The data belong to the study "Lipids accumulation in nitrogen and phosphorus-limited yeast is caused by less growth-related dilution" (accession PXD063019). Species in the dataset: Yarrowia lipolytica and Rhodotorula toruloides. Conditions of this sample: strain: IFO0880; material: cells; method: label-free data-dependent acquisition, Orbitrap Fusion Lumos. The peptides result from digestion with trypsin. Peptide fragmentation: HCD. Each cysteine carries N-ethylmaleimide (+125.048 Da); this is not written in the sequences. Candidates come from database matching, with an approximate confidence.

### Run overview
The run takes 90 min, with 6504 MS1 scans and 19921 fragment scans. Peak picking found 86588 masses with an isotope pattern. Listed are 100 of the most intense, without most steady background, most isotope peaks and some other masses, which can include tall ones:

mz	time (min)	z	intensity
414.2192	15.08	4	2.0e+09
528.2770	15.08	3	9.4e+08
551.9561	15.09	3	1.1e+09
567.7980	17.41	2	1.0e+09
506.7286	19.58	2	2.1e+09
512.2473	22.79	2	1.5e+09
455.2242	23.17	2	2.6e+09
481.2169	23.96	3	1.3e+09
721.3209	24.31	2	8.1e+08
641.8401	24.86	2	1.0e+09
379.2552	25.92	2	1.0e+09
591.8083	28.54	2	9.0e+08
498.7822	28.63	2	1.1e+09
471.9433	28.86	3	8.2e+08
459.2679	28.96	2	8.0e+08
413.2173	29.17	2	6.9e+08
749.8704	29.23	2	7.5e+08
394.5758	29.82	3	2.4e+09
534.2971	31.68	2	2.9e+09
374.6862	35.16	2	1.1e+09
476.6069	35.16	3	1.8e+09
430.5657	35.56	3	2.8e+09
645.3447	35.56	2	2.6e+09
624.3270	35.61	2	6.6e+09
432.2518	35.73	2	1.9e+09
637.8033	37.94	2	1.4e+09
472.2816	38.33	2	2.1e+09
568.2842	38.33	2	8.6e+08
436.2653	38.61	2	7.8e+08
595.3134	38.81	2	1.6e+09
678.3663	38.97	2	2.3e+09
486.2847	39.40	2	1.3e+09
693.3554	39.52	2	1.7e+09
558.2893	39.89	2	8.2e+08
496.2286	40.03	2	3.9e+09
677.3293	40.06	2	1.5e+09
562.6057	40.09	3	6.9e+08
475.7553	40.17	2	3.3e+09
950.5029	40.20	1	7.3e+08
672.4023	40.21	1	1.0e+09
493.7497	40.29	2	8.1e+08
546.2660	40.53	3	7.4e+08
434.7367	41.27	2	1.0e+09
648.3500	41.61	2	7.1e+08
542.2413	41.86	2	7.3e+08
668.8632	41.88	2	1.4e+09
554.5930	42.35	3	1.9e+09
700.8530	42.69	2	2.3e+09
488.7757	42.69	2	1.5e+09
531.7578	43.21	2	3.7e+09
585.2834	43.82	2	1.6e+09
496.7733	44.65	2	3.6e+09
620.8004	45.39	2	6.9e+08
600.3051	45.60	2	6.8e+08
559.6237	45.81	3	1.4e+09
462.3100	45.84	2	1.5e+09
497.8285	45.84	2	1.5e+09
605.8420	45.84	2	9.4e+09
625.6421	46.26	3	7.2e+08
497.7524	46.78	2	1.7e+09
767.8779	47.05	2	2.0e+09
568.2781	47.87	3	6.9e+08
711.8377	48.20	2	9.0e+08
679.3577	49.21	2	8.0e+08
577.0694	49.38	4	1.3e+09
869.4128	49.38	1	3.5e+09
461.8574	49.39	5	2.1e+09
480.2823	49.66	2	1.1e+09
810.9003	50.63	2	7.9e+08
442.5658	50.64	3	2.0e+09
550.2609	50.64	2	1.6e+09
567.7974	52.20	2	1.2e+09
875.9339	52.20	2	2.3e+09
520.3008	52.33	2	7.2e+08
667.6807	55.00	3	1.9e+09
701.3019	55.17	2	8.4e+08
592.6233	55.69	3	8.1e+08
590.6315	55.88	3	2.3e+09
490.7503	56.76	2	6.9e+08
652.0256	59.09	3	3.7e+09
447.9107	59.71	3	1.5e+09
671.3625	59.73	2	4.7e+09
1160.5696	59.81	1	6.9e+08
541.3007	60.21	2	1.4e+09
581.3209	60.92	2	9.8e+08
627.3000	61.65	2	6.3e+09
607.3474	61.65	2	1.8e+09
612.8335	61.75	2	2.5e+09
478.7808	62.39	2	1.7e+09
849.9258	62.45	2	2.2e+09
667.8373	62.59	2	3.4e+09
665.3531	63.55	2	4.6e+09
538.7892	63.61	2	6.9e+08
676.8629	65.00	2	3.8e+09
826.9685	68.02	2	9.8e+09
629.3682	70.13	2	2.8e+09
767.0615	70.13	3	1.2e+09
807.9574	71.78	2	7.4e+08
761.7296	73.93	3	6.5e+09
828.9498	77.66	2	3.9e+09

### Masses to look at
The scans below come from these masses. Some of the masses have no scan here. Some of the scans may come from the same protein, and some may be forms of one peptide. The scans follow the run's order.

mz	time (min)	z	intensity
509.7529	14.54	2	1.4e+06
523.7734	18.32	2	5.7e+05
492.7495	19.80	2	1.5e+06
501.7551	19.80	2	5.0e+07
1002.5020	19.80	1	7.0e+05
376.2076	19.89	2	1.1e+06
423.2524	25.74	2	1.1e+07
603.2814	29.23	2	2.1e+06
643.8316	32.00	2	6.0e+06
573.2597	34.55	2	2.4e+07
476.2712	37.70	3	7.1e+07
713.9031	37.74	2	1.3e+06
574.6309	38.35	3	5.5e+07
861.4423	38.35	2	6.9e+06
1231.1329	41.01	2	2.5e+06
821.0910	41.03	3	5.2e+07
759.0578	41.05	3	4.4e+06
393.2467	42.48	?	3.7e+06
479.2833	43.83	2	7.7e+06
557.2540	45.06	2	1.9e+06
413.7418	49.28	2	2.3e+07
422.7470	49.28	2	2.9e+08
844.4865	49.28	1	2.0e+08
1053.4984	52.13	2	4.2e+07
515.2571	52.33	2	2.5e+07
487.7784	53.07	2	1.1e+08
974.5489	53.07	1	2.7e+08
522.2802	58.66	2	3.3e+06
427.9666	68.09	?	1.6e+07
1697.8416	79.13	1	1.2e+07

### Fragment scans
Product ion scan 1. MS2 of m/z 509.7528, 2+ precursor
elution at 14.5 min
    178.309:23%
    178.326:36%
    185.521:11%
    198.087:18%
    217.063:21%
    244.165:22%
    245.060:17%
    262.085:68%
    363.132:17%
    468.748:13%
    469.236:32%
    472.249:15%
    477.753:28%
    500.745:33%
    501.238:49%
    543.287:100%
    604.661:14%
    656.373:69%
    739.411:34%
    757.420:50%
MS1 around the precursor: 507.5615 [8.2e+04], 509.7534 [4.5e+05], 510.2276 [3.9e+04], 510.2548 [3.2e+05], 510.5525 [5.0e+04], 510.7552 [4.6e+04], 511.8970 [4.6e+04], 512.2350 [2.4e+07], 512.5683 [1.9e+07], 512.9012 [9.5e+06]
Peak identities:
m/z 198.087: b2-CH4SO
m/z 244.165: y2
m/z 245.060: b2-NH3
m/z 262.085: b2
m/z 363.132: b3
m/z 472.249: y4
m/z 477.753: p-CH4SO++
m/z 500.745: p-H2O++
m/z 501.238: p-NH3++
m/z 543.287: y5
m/z 656.373: y6
m/z 739.411: y7-H2O
m/z 757.420: y7
Peptide call: M(ox)NTIANNPK
Probability: 99%
Protein: BY PROTMAP: gi|472587272|gb|EMS24771.1| translation initiation factor eIF-4F [Rhodosporidium toruloides NP11] gi|647401199|emb|CDR47281.1| RHTO0S14e01486g1_1 [Rhodosporidium toruloides] (FGENESH: predicted gene_2.561, A0A0K3CEB0)

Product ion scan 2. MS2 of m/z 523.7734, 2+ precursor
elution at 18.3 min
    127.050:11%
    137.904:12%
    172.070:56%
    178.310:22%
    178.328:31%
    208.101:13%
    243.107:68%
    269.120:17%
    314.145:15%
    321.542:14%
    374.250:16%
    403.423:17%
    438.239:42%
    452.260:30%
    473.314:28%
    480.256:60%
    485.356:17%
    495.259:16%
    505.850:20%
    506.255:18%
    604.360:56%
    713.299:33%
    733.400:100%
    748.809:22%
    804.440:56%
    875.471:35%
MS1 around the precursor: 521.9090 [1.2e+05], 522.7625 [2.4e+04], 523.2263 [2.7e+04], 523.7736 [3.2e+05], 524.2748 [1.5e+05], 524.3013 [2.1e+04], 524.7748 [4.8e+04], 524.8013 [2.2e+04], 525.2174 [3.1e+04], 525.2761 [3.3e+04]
Peak identities:
m/z 172.070: b2
m/z 243.107: b3
m/z 314.145: b4
m/z 374.250: y3
m/z 438.239: y8++
m/z 473.314: y4
m/z 495.259: y9++
m/z 604.360: y5
m/z 733.400: y6
m/z 804.440: y7
m/z 875.471: y8
Peptide call: GNAAEMVARK
Probability: 99%
Protein: Putative SLY1 protein (AAT19DRAFT_16089, A0A2T0A5Y5)

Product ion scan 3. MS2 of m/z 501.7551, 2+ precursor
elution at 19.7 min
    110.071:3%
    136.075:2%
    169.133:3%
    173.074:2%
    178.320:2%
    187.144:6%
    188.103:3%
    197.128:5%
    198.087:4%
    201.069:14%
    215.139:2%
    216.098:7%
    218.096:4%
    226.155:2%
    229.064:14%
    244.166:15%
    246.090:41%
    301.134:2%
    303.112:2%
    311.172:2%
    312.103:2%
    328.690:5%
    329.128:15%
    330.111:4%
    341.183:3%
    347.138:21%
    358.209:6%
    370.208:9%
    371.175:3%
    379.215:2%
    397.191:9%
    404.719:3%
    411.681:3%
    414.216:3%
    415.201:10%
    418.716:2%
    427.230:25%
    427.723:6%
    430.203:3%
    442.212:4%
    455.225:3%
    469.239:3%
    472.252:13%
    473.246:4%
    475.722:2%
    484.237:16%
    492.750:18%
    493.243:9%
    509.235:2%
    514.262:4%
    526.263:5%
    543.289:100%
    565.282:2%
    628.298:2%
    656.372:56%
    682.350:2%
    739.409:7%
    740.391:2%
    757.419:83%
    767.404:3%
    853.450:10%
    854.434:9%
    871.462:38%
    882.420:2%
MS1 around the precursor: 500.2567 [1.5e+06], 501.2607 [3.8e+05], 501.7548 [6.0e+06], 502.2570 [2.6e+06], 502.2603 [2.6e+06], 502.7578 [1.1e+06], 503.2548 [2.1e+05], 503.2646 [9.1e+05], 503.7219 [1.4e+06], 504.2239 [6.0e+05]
Relative to scan 1, this peptide measures about 16.00 Da lighter. Shared peaks include that scan's y2, y4, y5, y6 and y7. Moved by the same mass: that scan's b2 to 246.090, b3 to 347.138.
Peak identities:
m/z 187.144: internal TI-CO
m/z 188.103: internal NT-CO
m/z 197.128: internal TI-H2O
m/z 198.087: internal NT-H2O
m/z 215.139: internal TI
m/z 216.098: internal NT
m/z 218.096: a2
m/z 226.155: y2-H2O
m/z 229.064: b2-NH3
m/z 244.166: y2
m/z 246.090: b2
m/z 328.690: y6++
m/z 329.128: b3-H2O
m/z 330.111: b3-NH3
m/z 341.183: y3-NH3
m/z 347.138: b3
m/z 358.209: y3
m/z 370.208: y7-H2O++
m/z 379.215: y7++
m/z 427.230: y8-H2O++
m/z 427.723: y8-NH3++
m/z 442.212: b4-H2O
m/z 455.225: y4-NH3
m/z 472.252: y4
m/z 492.750: p-H2O++
m/z 493.243: p-NH3++
m/z 526.263: y5-NH3
m/z 543.289: y5
m/z 656.372: y6
m/z 739.409: y7-H2O
m/z 740.391: y7-NH3
m/z 757.419: y7
m/z 853.450: y8-H2O
m/z 854.434: y8-NH3
m/z 871.462: y8
Peptide call: MNTIANNPK
Probability: 99%
Protein: BY PROTMAP: gi|472587272|gb|EMS24771.1| translation initiation factor eIF-4F [Rhodosporidium toruloides NP11] gi|647401199|emb|CDR47281.1| RHTO0S14e01486g1_1 [Rhodosporidium toruloides] (FGENESH: predicted gene_2.561, A0A0K3CEB0)

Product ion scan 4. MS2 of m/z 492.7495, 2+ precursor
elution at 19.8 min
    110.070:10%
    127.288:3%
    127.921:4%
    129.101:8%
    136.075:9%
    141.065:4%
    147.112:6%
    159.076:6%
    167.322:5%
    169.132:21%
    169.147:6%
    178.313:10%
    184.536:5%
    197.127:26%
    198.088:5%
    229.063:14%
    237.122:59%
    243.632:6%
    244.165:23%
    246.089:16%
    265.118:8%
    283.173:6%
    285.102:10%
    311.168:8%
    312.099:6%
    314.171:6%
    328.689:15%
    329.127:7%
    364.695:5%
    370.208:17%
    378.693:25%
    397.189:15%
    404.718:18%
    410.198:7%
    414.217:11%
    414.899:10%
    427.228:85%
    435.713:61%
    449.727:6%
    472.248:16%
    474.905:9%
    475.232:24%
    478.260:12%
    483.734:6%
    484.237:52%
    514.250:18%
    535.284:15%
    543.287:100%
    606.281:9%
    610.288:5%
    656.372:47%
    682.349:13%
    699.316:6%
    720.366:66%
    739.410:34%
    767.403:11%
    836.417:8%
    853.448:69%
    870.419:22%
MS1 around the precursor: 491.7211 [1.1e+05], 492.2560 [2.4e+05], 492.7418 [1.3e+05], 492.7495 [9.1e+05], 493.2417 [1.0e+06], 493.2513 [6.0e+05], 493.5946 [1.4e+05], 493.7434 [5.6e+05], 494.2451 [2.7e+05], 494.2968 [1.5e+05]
Relative to scan 3, the neutral mass is about 18.01 Da lighter. Shared peaks include that scan's b2, y2, y4, y5, y6 and y6++. Shifted by that mass, divided by the ion's charge: that scan's b3 to 329.127, y7 to 739.410, y7++ to 370.208, y8 to 853.448.
Peak identities:
m/z 129.101: y1-H2O
m/z 147.112: y1
m/z 169.132: internal T(-h2o)I-CO
m/z 197.127: internal T(-h2o)I
m/z 198.088: internal NT(-h2o)
m/z 229.063: b2-NH3
m/z 244.165: y2
m/z 246.089: b2
m/z 311.168: internal NT(-h2o)I
m/z 312.099: b3-NH3
m/z 328.689: y6++
m/z 329.127: b3
m/z 370.208: y7++
m/z 427.228: y8++
m/z 472.248: y4
m/z 484.237: p-NH3++
m/z 543.287: y5
m/z 656.372: y6
m/z 739.410: y7
m/z 836.417: y8-NH3
m/z 853.448: y8
Peptide call: MNT(-h2o)IANNPK
Probability: 90%
Protein: BY PROTMAP: gi|472587272|gb|EMS24771.1| translation initiation factor eIF-4F [Rhodosporidium toruloides NP11] gi|647401199|emb|CDR47281.1| RHTO0S14e01486g1_1 [Rhodosporidium toruloides] (FGENESH: predicted gene_2.561, A0A0K3CEB0)

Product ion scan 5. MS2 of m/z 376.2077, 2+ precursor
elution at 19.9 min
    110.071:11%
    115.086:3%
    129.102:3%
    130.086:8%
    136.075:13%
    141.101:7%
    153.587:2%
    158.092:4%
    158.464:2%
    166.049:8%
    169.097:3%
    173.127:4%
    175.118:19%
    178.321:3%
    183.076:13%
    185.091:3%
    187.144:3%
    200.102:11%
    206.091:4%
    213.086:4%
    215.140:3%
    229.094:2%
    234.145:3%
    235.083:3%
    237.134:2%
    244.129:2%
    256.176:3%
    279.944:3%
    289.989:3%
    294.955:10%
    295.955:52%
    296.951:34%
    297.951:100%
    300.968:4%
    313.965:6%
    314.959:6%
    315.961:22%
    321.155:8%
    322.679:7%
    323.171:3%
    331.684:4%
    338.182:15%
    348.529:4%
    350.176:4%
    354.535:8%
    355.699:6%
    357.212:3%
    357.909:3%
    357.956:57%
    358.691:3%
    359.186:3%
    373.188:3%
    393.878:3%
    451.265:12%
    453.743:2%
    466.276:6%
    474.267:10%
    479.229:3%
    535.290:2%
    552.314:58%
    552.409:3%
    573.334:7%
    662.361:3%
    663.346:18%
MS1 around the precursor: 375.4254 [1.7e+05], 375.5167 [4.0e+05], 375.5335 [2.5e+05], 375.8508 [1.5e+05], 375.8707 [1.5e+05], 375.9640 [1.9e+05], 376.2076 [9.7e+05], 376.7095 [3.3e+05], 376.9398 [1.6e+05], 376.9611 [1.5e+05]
Peak identities: nothing assigned
Peptide call: unassigned

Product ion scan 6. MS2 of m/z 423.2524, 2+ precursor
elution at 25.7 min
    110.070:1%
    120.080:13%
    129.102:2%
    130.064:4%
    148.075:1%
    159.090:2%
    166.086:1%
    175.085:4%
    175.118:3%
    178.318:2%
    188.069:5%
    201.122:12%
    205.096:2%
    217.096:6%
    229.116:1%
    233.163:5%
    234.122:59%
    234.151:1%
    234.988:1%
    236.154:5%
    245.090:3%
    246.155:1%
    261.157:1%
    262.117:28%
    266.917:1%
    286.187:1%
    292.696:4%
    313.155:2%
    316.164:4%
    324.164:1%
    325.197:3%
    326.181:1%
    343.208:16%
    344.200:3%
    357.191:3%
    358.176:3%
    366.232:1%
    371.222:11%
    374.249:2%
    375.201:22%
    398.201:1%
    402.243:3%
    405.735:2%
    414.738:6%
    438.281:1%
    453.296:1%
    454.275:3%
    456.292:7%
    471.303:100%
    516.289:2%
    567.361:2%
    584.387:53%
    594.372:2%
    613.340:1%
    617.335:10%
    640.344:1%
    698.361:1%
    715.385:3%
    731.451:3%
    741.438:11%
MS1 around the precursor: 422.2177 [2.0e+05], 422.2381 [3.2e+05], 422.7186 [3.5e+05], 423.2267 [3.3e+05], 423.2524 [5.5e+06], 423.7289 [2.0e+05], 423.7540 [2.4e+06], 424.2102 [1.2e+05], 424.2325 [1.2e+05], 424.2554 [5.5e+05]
Peak identities:
m/z 120.080: immonium F
m/z 129.102: y1-H2O
m/z 233.163: internal FL-CO
m/z 234.122: a2
m/z 236.154: y4++
m/z 245.090: b2-NH3
m/z 261.157: internal FL
m/z 262.117: b2
m/z 286.187: y2-NH3
m/z 292.696: y5++
m/z 325.197: internal PAR
m/z 357.191: b3-H2O
m/z 358.176: b3-NH3
m/z 366.232: y6++
m/z 374.249: y3
m/z 375.201: b3
m/z 414.738: p-NH3++
m/z 438.281: internal LPAR
m/z 454.275: y4-NH3
m/z 471.303: y4
m/z 567.361: y5-NH3
m/z 584.387: y5
m/z 731.451: y6
Peptide call: NFLPARK
Probability: 90%
Protein: Putative SLY1 protein (AAT19DRAFT_16089, A0A2T0A5Y5)

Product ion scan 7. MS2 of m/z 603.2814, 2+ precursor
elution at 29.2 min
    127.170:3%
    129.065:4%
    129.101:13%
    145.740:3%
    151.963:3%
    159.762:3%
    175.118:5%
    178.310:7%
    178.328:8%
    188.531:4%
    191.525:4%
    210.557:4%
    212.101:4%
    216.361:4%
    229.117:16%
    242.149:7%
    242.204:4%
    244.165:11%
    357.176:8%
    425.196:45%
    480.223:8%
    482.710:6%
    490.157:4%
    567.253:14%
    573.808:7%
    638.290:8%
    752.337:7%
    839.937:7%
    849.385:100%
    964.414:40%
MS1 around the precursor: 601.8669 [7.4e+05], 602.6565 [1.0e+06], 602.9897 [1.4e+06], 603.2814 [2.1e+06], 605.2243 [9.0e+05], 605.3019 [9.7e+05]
Peak identities:
m/z 129.065: b2
m/z 175.118: y1
m/z 212.101: internal PN
m/z 229.117: internal ID
m/z 242.149: b3
m/z 357.176: b4
m/z 425.196: y8++
m/z 480.223: y4
m/z 482.710: y9++
m/z 567.253: y5
m/z 638.290: y6
m/z 752.337: y7
m/z 849.385: y8
m/z 964.414: y9
Peptide call: GAIDPNASSMSR
Probability: 99%
Protein: BY PROTMAP: gi|472587272|gb|EMS24771.1| translation initiation factor eIF-4F [Rhodosporidium toruloides NP11] gi|647401199|emb|CDR47281.1| RHTO0S14e01486g1_1 [Rhodosporidium toruloides] (FGENESH: predicted gene_2.561, A0A0K3CEB0)

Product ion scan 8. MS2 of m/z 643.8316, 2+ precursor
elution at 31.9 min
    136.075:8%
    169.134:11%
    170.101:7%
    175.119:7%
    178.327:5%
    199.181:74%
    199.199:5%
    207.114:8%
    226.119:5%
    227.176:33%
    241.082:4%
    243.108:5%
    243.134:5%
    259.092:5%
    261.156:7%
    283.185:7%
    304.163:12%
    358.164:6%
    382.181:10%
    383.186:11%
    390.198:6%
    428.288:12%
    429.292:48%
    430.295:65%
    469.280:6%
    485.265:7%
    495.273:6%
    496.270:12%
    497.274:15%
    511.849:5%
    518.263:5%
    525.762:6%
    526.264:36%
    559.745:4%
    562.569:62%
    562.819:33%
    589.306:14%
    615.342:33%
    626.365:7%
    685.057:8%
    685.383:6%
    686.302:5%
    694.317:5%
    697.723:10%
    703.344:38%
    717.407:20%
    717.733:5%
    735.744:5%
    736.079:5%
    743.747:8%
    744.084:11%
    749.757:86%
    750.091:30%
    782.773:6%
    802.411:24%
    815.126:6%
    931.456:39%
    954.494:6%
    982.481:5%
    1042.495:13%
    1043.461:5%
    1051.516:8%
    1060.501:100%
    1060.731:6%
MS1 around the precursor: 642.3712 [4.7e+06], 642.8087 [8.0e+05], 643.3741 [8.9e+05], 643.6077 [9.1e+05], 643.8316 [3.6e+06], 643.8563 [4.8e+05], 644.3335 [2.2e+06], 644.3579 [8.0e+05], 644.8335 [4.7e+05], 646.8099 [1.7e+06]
Peak identities:
m/z 199.181: a2
m/z 227.176: b2
m/z 261.156: y3
m/z 358.164: internal EEV
m/z 390.198: y4
m/z 485.265: b4
m/z 518.263: y5
m/z 589.306: y6
m/z 703.344: y7
m/z 802.411: y8
m/z 931.456: y9
m/z 1042.495: y10-H2O
m/z 1043.461: y10-NH3
m/z 1060.501: y10
Peptide call: LIEEVNAQEGGK
Probability: 99%
Protein: BY PROTMAP: gi|472586802|gb|EMS24321.1| BRCT domain protein Brc1 [Rhodosporidium toruloides NP11] gi|647398214|emb|CDR41900.1| RHTO0S06e07624g1_1 [Rhodosporidium toruloides] (FGENESH: predicted gene_3.485, A0A0K3CBA2)

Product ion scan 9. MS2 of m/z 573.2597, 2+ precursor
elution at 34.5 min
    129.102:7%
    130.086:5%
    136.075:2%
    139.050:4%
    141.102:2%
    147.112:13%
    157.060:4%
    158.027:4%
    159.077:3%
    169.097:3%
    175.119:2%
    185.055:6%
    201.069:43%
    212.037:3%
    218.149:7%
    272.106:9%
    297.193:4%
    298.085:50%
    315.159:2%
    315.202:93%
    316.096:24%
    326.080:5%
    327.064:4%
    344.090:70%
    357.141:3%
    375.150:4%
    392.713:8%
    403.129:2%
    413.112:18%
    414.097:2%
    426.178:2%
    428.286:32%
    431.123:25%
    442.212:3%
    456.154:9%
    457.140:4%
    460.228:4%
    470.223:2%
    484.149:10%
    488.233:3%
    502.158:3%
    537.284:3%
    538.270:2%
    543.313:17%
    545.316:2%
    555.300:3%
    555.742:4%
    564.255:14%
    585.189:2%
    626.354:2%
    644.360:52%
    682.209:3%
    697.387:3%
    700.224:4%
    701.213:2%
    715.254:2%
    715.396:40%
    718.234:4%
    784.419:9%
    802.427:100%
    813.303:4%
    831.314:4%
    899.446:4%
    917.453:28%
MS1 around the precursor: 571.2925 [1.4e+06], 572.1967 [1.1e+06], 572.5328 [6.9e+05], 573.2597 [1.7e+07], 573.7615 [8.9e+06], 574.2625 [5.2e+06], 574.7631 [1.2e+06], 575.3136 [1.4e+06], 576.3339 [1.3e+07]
Peak identities:
m/z 129.102: y1-H2O
m/z 130.086: y1-NH3
m/z 141.102: internal PA-CO
m/z 147.112: y1
m/z 159.077: internal SA
m/z 169.097: internal PA
m/z 201.069: a1
m/z 218.149: y2
m/z 297.193: y3-H2O
m/z 315.202: y3
m/z 316.096: a2
m/z 326.080: b2-H2O
m/z 344.090: b2
m/z 375.150: internal DSAT
m/z 392.713: y8-H2O++
m/z 403.129: a3
m/z 413.112: b3-H2O
m/z 428.286: y4
m/z 431.123: b3
m/z 484.149: b4-H2O
m/z 502.158: b4
m/z 543.313: y5
m/z 564.255: p-H2O++
m/z 626.354: y6-H2O
m/z 644.360: y6
m/z 697.387: y7-H2O
m/z 700.224: b6-H2O
m/z 715.396: y7
m/z 718.234: b6
m/z 784.419: y8-H2O
m/z 802.427: y8
m/z 813.303: b7-H2O
m/z 831.314: b7
m/z 899.446: y9-H2O
m/z 917.453: y9
Peptide call: CDSATDLPAK
Probability: 99%
Protein: Acetolactate synthase (FGENESH: predicted gene_7.528, A0A0K3CI38)

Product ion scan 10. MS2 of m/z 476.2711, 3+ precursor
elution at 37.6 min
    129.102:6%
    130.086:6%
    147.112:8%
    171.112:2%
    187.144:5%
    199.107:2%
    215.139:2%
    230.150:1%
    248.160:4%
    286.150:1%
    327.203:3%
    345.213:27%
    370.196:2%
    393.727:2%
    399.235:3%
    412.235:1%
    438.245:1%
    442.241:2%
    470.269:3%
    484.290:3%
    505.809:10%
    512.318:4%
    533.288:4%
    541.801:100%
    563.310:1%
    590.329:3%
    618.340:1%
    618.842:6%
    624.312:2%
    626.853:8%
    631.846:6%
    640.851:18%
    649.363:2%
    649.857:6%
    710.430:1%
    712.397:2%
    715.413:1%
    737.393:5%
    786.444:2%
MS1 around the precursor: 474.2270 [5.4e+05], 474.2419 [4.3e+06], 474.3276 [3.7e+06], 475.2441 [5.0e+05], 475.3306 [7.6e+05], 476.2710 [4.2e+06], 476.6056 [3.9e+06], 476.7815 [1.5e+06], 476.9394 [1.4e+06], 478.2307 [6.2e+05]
Peak identities:
m/z 129.102: y1-H2O
m/z 130.086: y1-NH3
m/z 147.112: y1
m/z 171.112: internal AV
m/z 199.107: internal PT
m/z 230.150: y2-H2O
m/z 248.160: y2
m/z 286.150: b2
m/z 327.203: y3-H2O
m/z 345.213: y3
m/z 393.727: y7++
m/z 399.235: b3
m/z 442.241: internal AVRD
m/z 470.269: p-H2O+++
m/z 484.290: b8++
m/z 512.318: b4
m/z 533.288: b9-NH3++
m/z 541.801: b9++
m/z 590.329: b10++
m/z 626.853: y11-H2O++
m/z 631.846: b11-H2O++
m/z 640.851: b11++
m/z 712.397: b6
m/z 715.413: y6
m/z 786.444: y7
Peptide call: RELLEAVRDPTK
Probability: 99%
Protein: Putative SLY1 protein (AAT19DRAFT_16089, A0A2T0A5Y5)

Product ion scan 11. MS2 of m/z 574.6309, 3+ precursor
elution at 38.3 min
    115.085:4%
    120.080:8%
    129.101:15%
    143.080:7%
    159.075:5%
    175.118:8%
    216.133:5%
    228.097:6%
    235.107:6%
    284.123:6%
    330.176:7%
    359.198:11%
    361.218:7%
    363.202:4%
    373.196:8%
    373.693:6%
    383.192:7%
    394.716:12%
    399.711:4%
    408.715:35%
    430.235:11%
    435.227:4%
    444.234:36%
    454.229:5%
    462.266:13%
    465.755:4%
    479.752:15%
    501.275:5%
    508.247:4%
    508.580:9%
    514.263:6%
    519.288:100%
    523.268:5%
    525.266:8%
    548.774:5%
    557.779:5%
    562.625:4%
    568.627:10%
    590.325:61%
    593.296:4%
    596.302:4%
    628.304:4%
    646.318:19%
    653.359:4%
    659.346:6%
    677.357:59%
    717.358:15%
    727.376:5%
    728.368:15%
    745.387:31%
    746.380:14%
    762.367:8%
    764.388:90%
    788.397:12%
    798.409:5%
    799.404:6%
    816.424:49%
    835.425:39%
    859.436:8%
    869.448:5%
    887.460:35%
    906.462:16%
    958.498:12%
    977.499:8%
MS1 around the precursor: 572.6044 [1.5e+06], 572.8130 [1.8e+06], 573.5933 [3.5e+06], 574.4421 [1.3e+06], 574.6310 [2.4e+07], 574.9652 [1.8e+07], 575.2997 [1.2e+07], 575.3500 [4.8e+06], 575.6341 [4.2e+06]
Peak identities:
m/z 115.085: internal AA-CO
m/z 120.080: immonium F
m/z 143.080: internal AA
m/z 159.075: internal AS
m/z 175.118: y1
m/z 216.133: internal SK
m/z 235.107: b2
m/z 284.123: internal PDA
m/z 330.176: y7-H2O++
m/z 361.218: y3
m/z 363.202: b3
m/z 373.196: b7++
m/z 373.693: y8-H2O++
m/z 383.192: internal PDAV
m/z 399.711: b8-H2O++
m/z 408.715: b8++
m/z 435.227: b9-H2O++
m/z 444.234: b9++
m/z 454.229: internal PDAVA
m/z 462.266: y4
m/z 479.752: b10++
m/z 501.275: y5-H2O
m/z 514.263: b11-H2O++
m/z 519.288: y5
m/z 523.268: b11++
m/z 525.266: internal PDAVAA
m/z 557.779: b12-H2O++
m/z 568.627: p-H2O+++
m/z 590.325: y6
m/z 593.296: b13-H2O++
m/z 628.304: b6-H2O
m/z 646.318: b6
m/z 659.346: y7-H2O
m/z 677.357: y7
m/z 727.376: b7-H2O
m/z 745.387: b7
m/z 746.380: y8-H2O
m/z 764.388: y8
m/z 798.409: b8-H2O
m/z 799.404: b8-NH3
m/z 816.424: b8
m/z 835.425: y9
m/z 869.448: b9-H2O
m/z 887.460: b9
m/z 906.462: y10
m/z 958.498: b10
m/z 977.499: y11
Peptide call: FSKPDAVAAASSAGTSVR
Probability: 99%
Protein: Uncharacterized protein (FGENESH: predicted gene_3.21, A0A0K3C7L4)

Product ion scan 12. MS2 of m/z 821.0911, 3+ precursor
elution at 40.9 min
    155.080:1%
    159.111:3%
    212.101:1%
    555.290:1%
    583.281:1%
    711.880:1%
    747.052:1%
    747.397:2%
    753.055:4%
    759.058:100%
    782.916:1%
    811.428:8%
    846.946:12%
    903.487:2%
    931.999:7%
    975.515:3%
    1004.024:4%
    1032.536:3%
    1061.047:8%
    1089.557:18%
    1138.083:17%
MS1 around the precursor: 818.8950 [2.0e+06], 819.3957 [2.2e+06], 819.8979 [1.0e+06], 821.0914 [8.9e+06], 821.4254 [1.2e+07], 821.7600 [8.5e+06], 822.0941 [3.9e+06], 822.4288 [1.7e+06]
Peak identities:
m/z 155.080: internal PG
m/z 159.111: a2
m/z 212.101: internal PGG
m/z 711.880: y14++
m/z 747.397: y15++
m/z 759.058: y26+++
m/z 782.916: y16++
m/z 811.428: y17++
m/z 846.946: y18++
m/z 903.487: y19++
m/z 931.999: y20++
m/z 975.515: y21++
m/z 1004.024: y22++
m/z 1032.536: y23++
m/z 1061.047: y24++
m/z 1089.557: y25++
m/z 1138.083: y26++
Peptide call: SVPGGGGSGIAGAAGQAGGQPQGLPTRR
Probability: 90%
Protein: Putative SLY1 protein (AAT19DRAFT_16089, A0A2T0A5Y5)

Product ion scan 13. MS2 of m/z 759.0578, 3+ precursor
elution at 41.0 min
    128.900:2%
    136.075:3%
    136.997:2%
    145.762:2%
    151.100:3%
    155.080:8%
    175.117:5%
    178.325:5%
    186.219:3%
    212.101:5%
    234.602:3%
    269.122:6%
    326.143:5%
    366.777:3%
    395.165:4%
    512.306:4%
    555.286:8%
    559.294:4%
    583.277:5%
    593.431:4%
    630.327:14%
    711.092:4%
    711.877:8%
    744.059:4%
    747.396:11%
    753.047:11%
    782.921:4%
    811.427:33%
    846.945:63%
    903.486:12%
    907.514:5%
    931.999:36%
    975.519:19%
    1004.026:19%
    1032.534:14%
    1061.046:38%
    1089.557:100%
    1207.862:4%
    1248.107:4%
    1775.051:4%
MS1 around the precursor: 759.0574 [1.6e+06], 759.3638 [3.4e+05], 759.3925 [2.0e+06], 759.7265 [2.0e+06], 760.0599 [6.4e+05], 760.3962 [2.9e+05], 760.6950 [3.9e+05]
Compared with scan 12, the neutral mass is about 186.10 Da lighter. The two peak together, so the shorter may have broken off the longer in the ion source. The peaks in common include scan 12's y18++, y19++, y20++, y21++, y22++, y23++, y24++ and y25++.
Peak identities:
m/z 155.080: b2
m/z 175.117: y1
m/z 212.101: b3
m/z 269.122: b4
m/z 326.143: b5
m/z 395.165: b6-H2O
m/z 555.286: a8
m/z 583.277: b8
m/z 711.877: y14++
m/z 747.396: y15++
m/z 753.047: p-H2O+++
m/z 782.921: y16++
m/z 811.427: y17++
m/z 846.945: y18++
m/z 903.486: y19++
m/z 907.514: y8-NH3
m/z 931.999: y20++
m/z 975.519: y21++
m/z 1004.026: y22++
m/z 1032.534: y23++
m/z 1061.046: y24++
m/z 1089.557: y25++
Peptide call: PGGGGSGIAGAAGQAGGQPQGLPTRR
Probability: 99%
Protein: Putative SLY1 protein (AAT19DRAFT_16089, A0A2T0A5Y5)

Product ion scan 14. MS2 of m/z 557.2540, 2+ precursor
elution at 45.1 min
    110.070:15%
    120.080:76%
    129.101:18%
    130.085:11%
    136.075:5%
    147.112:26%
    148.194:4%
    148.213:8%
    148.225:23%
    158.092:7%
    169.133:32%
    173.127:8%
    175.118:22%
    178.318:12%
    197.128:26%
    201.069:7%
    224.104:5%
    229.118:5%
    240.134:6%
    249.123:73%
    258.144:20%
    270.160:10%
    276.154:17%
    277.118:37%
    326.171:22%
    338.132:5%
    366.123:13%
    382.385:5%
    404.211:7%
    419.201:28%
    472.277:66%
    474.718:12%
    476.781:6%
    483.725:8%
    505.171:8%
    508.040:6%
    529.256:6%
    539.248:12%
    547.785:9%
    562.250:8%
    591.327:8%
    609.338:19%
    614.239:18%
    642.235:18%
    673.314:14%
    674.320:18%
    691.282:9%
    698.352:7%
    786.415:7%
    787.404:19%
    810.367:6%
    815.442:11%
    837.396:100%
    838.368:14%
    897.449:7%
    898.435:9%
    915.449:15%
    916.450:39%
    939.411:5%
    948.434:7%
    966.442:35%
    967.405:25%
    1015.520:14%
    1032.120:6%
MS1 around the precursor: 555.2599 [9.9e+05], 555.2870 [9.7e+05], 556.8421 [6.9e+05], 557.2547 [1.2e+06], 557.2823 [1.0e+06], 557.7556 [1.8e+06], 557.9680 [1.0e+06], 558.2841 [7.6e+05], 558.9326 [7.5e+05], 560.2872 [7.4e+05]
Peak identities: nothing assigned
Peptide call: no reliable match

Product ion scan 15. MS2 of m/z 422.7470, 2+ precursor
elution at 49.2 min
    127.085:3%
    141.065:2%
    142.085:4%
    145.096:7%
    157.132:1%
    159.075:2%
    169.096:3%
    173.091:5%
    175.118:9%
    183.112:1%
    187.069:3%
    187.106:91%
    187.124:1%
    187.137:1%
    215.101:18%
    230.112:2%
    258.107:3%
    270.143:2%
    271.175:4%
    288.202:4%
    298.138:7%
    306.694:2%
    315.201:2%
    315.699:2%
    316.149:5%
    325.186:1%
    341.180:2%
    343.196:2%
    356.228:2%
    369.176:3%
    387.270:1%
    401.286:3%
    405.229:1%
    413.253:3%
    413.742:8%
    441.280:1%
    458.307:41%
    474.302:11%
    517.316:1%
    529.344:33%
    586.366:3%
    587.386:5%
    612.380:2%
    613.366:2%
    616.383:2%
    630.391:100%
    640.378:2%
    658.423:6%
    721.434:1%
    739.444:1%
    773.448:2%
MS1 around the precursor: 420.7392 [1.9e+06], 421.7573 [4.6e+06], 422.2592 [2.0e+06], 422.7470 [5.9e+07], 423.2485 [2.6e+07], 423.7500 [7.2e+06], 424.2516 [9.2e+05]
Peak identities:
m/z 145.096: internal TA-CO
m/z 173.091: internal TA
m/z 175.118: y1
m/z 187.106: a2
m/z 215.101: b2
m/z 230.112: internal TAG
m/z 271.175: y2-NH3
m/z 288.202: y2
m/z 298.138: b3-H2O
m/z 306.694: y6-H2O++
m/z 315.699: y6++
m/z 316.149: b3
m/z 343.196: internal TAGI
m/z 356.228: y7-H2O++
m/z 369.176: b4-H2O
m/z 401.286: y3
m/z 413.742: p-H2O++
m/z 441.280: y4-NH3
m/z 458.307: y4
m/z 529.344: y5
m/z 612.380: y6-H2O
m/z 613.366: y6-NH3
m/z 630.391: y6
Peptide call: DVTAGILR
Probability: 95%
Protein: Acetolactate synthase (FGENESH: predicted gene_7.528, A0A0K3CI38)

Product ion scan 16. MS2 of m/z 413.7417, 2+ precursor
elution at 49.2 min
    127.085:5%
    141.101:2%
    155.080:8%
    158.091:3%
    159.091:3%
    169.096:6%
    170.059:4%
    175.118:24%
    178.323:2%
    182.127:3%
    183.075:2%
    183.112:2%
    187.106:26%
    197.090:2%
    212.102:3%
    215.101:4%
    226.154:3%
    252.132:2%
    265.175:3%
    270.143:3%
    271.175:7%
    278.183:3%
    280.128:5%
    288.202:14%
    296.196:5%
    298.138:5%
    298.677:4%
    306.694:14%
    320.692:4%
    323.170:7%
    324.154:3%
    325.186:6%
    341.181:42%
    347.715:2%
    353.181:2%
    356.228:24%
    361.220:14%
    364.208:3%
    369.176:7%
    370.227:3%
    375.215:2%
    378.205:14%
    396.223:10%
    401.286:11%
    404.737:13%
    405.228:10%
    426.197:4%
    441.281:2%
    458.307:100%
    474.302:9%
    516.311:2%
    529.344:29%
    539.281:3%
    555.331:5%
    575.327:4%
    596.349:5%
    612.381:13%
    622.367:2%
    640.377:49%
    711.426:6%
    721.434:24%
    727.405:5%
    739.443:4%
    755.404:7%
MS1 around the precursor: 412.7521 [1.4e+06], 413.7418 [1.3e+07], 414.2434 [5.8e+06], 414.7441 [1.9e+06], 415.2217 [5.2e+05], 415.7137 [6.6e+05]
Relative to scan 15, this peptide measures about 18.01 Da lighter. The peaks in common include that scan's b2, y1, y2, y3, y4 and y5. Moved by the same mass, divided by the ion's charge: scan 15's b3 to 298.138, y6 to 612.381, y6++ to 306.694.
Peak identities:
m/z 127.085: internal T(-h2o)A-CO
m/z 155.080: internal T(-h2o)A
m/z 158.091: y1-NH3
m/z 175.118: y1
m/z 183.112: internal VT(-h2o)
m/z 187.106: a2
m/z 197.090: b2-H2O
m/z 212.102: internal T(-h2o)AG
m/z 215.101: b2
m/z 265.175: y5++
m/z 270.143: a3
m/z 271.175: y2-NH3
m/z 280.128: b3-H2O
m/z 288.202: y2
m/z 298.138: b3
m/z 306.694: y6++
m/z 325.186: internal T(-h2o)AGI
m/z 341.181: a4
m/z 347.715: y7-NH3++
m/z 356.228: y7++
m/z 369.176: b4
m/z 401.286: y3
m/z 404.737: p-H2O++
m/z 405.228: p-NH3++
m/z 426.197: b5
m/z 441.281: y4-NH3
m/z 458.307: y4
m/z 529.344: y5
m/z 539.281: b6
m/z 612.381: y6
Peptide call: DVT(-h2o)AGILR
Probability: 90%
Protein: Acetolactate synthase (FGENESH: predicted gene_7.528, A0A0K3CI38)

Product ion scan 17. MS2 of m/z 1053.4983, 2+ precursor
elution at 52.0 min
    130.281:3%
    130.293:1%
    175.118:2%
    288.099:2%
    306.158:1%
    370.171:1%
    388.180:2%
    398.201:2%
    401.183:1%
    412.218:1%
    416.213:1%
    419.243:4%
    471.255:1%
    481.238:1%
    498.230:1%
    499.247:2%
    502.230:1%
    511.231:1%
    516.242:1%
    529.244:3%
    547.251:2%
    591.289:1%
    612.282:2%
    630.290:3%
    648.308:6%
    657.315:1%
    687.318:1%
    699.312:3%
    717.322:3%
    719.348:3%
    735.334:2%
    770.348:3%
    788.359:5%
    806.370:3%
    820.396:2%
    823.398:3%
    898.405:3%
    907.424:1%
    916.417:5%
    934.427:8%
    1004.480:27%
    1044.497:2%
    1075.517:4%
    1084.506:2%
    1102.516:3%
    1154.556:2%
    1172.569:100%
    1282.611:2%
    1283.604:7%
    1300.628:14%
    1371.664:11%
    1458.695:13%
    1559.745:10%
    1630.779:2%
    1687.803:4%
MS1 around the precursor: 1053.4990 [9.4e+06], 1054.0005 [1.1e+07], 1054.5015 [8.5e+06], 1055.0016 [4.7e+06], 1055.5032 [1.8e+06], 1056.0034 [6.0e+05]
Peak identities:
m/z 175.118: y1
m/z 288.099: b3-H2O
m/z 306.158: y2
m/z 388.180: internal TSAQ
m/z 401.183: b4-H2O
m/z 419.243: y3
m/z 529.244: b6-H2O
m/z 547.251: b6
m/z 591.289: y5
m/z 630.290: b7-H2O
m/z 717.322: b8-H2O
m/z 719.348: y7
m/z 735.334: b8
m/z 788.359: b9-H2O
m/z 806.370: b9
m/z 820.396: y8
m/z 907.424: y9
m/z 916.417: b10-H2O
m/z 934.427: b10
m/z 1004.480: y10
m/z 1044.497: p-H2O++
m/z 1075.517: y11
m/z 1084.506: b12-H2O
m/z 1102.516: b12
m/z 1154.556: y12-H2O
m/z 1172.569: y12
m/z 1282.611: y13-H2O
m/z 1283.604: y13-NH3
m/z 1300.628: y13
m/z 1371.664: y14
m/z 1458.695: b16
m/z 1559.745: y16
m/z 1630.779: y17
m/z 1687.803: y18
Peptide call: MSSLGATSAQPAPSTAGGDLMR
Probability: 99%
Protein: Putative SLY1 protein (AAT19DRAFT_16089, A0A2T0A5Y5)

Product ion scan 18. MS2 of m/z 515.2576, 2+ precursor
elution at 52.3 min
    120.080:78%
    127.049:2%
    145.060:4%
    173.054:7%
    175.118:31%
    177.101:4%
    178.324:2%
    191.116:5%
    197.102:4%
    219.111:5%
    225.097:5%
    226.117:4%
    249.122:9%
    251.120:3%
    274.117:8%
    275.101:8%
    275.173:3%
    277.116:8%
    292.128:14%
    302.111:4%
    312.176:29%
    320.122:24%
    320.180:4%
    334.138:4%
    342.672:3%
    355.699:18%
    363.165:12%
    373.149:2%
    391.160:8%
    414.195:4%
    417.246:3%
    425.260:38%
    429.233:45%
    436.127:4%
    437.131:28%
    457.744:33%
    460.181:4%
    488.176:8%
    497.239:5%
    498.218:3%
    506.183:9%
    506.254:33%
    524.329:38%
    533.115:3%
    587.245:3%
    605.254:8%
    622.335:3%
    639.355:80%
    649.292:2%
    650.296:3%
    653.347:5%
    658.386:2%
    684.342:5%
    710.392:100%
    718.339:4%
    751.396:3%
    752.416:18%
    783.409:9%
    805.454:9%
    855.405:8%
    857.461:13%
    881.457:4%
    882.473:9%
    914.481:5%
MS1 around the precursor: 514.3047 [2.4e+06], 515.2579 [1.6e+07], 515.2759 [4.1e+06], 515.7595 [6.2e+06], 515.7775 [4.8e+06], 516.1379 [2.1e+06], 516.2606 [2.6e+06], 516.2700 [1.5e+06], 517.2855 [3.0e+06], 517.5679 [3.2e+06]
Peak identities:
m/z 120.080: immonium F
m/z 145.060: a2
m/z 173.054: b2
m/z 175.118: y1
m/z 191.116: internal FA-CO
m/z 219.111: internal FA
m/z 292.128: a3
m/z 302.111: b3-H2O
m/z 312.176: y2
m/z 320.122: b3
m/z 320.180: y5++
m/z 334.138: internal FAD
m/z 355.699: y6++
m/z 363.165: a4
m/z 373.149: b4-H2O
m/z 391.160: b4
m/z 425.260: y3
m/z 429.233: y7++
m/z 457.744: y8++
m/z 488.176: b5-H2O
m/z 506.183: b5
m/z 506.254: p-H2O++
m/z 524.329: y4
m/z 587.245: b6-H2O
m/z 605.254: b6
m/z 622.335: y5-NH3
m/z 639.355: y5
m/z 710.392: y6
m/z 718.339: b7
m/z 857.461: y7
m/z 914.481: y8
Peptide call: DGFADVLHR
Probability: 99%
Protein: Chorismate mutase (AAT19DRAFT_9704, A0A2T0A0R8)

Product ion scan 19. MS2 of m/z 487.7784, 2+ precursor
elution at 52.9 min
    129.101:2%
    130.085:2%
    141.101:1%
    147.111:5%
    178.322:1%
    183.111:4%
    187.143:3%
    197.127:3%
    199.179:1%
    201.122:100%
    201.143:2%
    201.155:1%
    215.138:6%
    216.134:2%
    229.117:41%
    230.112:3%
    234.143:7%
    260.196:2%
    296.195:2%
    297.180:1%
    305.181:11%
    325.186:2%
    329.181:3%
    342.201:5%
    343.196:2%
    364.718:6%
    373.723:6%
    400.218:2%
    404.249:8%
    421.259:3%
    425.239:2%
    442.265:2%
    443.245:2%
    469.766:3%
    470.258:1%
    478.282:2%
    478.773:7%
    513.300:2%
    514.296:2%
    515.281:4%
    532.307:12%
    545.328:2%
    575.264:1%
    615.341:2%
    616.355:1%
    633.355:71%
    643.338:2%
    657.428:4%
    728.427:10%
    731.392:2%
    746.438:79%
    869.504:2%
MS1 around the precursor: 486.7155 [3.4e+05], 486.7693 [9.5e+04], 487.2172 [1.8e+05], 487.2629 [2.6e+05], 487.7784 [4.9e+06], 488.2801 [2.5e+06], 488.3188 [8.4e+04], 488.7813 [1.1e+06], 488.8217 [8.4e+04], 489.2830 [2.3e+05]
Peak identities:
m/z 129.101: y1-H2O
m/z 130.085: y1-NH3
m/z 147.111: y1
m/z 187.143: internal LT-CO
m/z 197.127: internal LT-H2O
m/z 201.122: a2
m/z 215.138: internal LT
m/z 216.134: y2-H2O
m/z 229.117: b2
m/z 230.112: internal TQ
m/z 234.143: y2
m/z 305.181: y3
m/z 325.186: internal LTQ-H2O
m/z 329.181: internal TQV
m/z 342.201: b3
m/z 343.196: internal LTQ
m/z 364.718: y7-H2O++
m/z 373.723: y7++
m/z 400.218: internal TQVA
m/z 404.249: y4
m/z 421.259: y8-H2O++
m/z 425.239: b4-H2O
m/z 442.265: internal LTQV
m/z 443.245: b4
m/z 478.773: p-H2O++
m/z 514.296: y5-H2O
m/z 515.281: y5-NH3
m/z 532.307: y5
m/z 615.341: y6-H2O
m/z 633.355: y6
m/z 728.427: y7-H2O
m/z 746.438: y7
Peptide call: DLLTQVASK
Probability: 99%
Protein: BY PROTMAP: gi|472587272|gb|EMS24771.1| translation initiation factor eIF-4F [Rhodosporidium toruloides NP11] gi|647401199|emb|CDR47281.1| RHTO0S14e01486g1_1 [Rhodosporidium toruloides] (FGENESH: predicted gene_2.561, A0A0K3CEB0)

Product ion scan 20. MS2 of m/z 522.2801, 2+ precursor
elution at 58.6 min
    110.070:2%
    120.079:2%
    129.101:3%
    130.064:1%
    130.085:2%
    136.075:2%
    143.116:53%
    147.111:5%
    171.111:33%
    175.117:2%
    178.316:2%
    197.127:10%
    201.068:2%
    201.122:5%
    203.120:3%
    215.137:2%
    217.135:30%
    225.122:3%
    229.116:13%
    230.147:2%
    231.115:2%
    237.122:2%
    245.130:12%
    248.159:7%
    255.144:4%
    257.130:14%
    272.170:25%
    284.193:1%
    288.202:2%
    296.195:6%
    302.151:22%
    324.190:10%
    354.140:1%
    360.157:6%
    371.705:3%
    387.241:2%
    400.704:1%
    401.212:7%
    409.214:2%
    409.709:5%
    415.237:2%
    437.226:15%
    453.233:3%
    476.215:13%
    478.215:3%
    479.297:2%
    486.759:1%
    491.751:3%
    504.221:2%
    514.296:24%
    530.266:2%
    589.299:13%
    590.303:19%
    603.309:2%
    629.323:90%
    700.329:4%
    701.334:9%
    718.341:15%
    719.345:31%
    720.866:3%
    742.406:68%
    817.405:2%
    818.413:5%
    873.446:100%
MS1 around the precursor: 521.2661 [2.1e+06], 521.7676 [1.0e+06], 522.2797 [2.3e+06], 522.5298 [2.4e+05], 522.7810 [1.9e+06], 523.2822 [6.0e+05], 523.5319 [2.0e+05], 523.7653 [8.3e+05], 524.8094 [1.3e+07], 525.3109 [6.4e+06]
Peak identities:
m/z 143.116: a2
m/z 171.111: b2
m/z 175.117: y1
m/z 201.122: internal ID-CO
m/z 203.120: internal VM-CO
m/z 217.135: internal MI-CO
m/z 229.116: internal ID
m/z 231.115: internal VM
m/z 245.130: internal MI
m/z 255.144: y2-NH3
m/z 272.170: y2
m/z 302.151: b3
m/z 360.157: internal MID
m/z 371.705: y6++
m/z 387.241: a4
m/z 401.212: y3
m/z 415.237: b4
m/z 437.226: y7++
m/z 486.759: y8++
m/z 514.296: y4
m/z 530.266: b5
m/z 629.323: y5
m/z 742.406: y6
m/z 873.446: y7
Peptide call: AVMIDLEPR
Probability: 99%
Protein: Tubulin gamma chain (RHTO0S_18e00430g, A0A061BKI7)

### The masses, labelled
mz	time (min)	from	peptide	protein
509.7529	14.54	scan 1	M(ox)NTIANNPK	BY PROTMAP: gi|472587272|gb|EMS24771.1| translation initiation factor eIF-4F [Rhodosporidium toruloides NP11] gi|647401199|emb|CDR47281.1| RHTO0S14e01486g1_1 [Rhodosporidium toruloides] (A0A0K3CEB0)
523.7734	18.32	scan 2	GNAAEMVARK	Putative SLY1 protein (A0A2T0A5Y5)
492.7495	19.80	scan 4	MNT(-h2o)IANNPK	BY PROTMAP: gi|472587272|gb|EMS24771.1| translation initiation factor eIF-4F [Rhodosporidium toruloides NP11] gi|647401199|emb|CDR47281.1| RHTO0S14e01486g1_1 [Rhodosporidium toruloides] (A0A0K3CEB0)
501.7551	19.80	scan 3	MNTIANNPK	BY PROTMAP: gi|472587272|gb|EMS24771.1| translation initiation factor eIF-4F [Rhodosporidium toruloides NP11] gi|647401199|emb|CDR47281.1| RHTO0S14e01486g1_1 [Rhodosporidium toruloides] (A0A0K3CEB0)
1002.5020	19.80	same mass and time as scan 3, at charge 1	MNTIANNPK	BY PROTMAP: gi|472587272|gb|EMS24771.1| translation initiation factor eIF-4F [Rhodosporidium toruloides NP11] gi|647401199|emb|CDR47281.1| RHTO0S14e01486g1_1 [Rhodosporidium toruloides] (A0A0K3CEB0)
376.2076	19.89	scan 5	unknown	-
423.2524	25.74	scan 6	NFLPARK	Putative SLY1 protein (A0A2T0A5Y5)
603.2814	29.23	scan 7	GAIDPNASSMSR	BY PROTMAP: gi|472587272|gb|EMS24771.1| translation initiation factor eIF-4F [Rhodosporidium toruloides NP11] gi|647401199|emb|CDR47281.1| RHTO0S14e01486g1_1 [Rhodosporidium toruloides] (A0A0K3CEB0)
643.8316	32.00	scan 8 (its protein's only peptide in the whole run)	LIEEVNAQEGGK	BY PROTMAP: gi|472586802|gb|EMS24321.1| BRCT domain protein Brc1 [Rhodosporidium toruloides NP11] gi|647398214|emb|CDR41900.1| RHTO0S06e07624g1_1 [Rhodosporidium toruloides] (A0A0K3CBA2) (rests on one peptide)
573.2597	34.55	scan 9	CDSATDLPAK	Acetolactate synthase (A0A0K3CI38)
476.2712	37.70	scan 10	RELLEAVRDPTK	Putative SLY1 protein (A0A2T0A5Y5)
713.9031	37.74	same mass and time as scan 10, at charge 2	RELLEAVRDPTK	Putative SLY1 protein (A0A2T0A5Y5)
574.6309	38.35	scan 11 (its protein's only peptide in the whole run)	FSKPDAVAAASSAGTSVR	Uncharacterized protein (A0A0K3C7L4) (rests on one peptide)
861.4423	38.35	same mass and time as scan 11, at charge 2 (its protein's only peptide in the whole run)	FSKPDAVAAASSAGTSVR	Uncharacterized protein (A0A0K3C7L4) (rests on one peptide)
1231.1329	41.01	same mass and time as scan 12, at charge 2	SVPGGGGSGIAGAAGQAGGQPQGLPTRR	Putative SLY1 protein (A0A2T0A5Y5)
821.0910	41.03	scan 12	SVPGGGGSGIAGAAGQAGGQPQGLPTRR	Putative SLY1 protein (A0A2T0A5Y5)
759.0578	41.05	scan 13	PGGGGSGIAGAAGQAGGQPQGLPTRR	Putative SLY1 protein (A0A2T0A5Y5)
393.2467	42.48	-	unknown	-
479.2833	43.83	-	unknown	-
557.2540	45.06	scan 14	unknown	-
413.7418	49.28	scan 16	DVT(-h2o)AGILR	Acetolactate synthase (A0A0K3CI38)
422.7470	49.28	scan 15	DVTAGILR	Acetolactate synthase (A0A0K3CI38)
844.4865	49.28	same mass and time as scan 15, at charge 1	DVTAGILR	Acetolactate synthase (A0A0K3CI38)
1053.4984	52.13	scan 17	MSSLGATSAQPAPSTAGGDLMR	Putative SLY1 protein (A0A2T0A5Y5)
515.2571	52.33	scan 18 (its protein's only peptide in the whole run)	DGFADVLHR	Chorismate mutase (A0A2T0A0R8) (rests on one peptide)
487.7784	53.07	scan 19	DLLTQVASK	BY PROTMAP: gi|472587272|gb|EMS24771.1| translation initiation factor eIF-4F [Rhodosporidium toruloides NP11] gi|647401199|emb|CDR47281.1| RHTO0S14e01486g1_1 [Rhodosporidium toruloides] (A0A0K3CEB0)
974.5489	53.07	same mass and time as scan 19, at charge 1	DLLTQVASK	BY PROTMAP: gi|472587272|gb|EMS24771.1| translation initiation factor eIF-4F [Rhodosporidium toruloides NP11] gi|647401199|emb|CDR47281.1| RHTO0S14e01486g1_1 [Rhodosporidium toruloides] (A0A0K3CEB0)
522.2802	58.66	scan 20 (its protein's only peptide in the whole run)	AVMIDLEPR	Tubulin gamma chain (A0A061BKI7) (rests on one peptide)
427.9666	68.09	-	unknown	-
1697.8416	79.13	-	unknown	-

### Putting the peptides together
- Scans 1, 3, 4, 7 and 19: 3 peptides of BY PROTMAP: gi|472587272|gb|EMS24771.1| translation initiation factor eIF-4F [Rhodosporidium toruloides NP11] gi|647401199|emb|CDR47281.1| RHTO0S14e01486g1_1 [Rhodosporidium toruloides] (FGENESH: predicted gene_2.561, A0A0K3CEB0). These scans cover residues 1383-1391, 1585-1596 and 1655-1663 of its 1744 residues.
- Scans 2, 6, 10, 12, 13 and 17: 6 peptides of Putative SLY1 protein (AAT19DRAFT_16089, A0A2T0A5Y5). These scans cover residues 250-259, 455-466, 526-547, 579-585 and 665-692 of its 716 residues.
- Scans 9, 15 and 16: 2 peptides of Acetolactate synthase (FGENESH: predicted gene_7.528, A0A0K3CI38). These scans cover residues 256-263 and 640-649 of its 702 residues.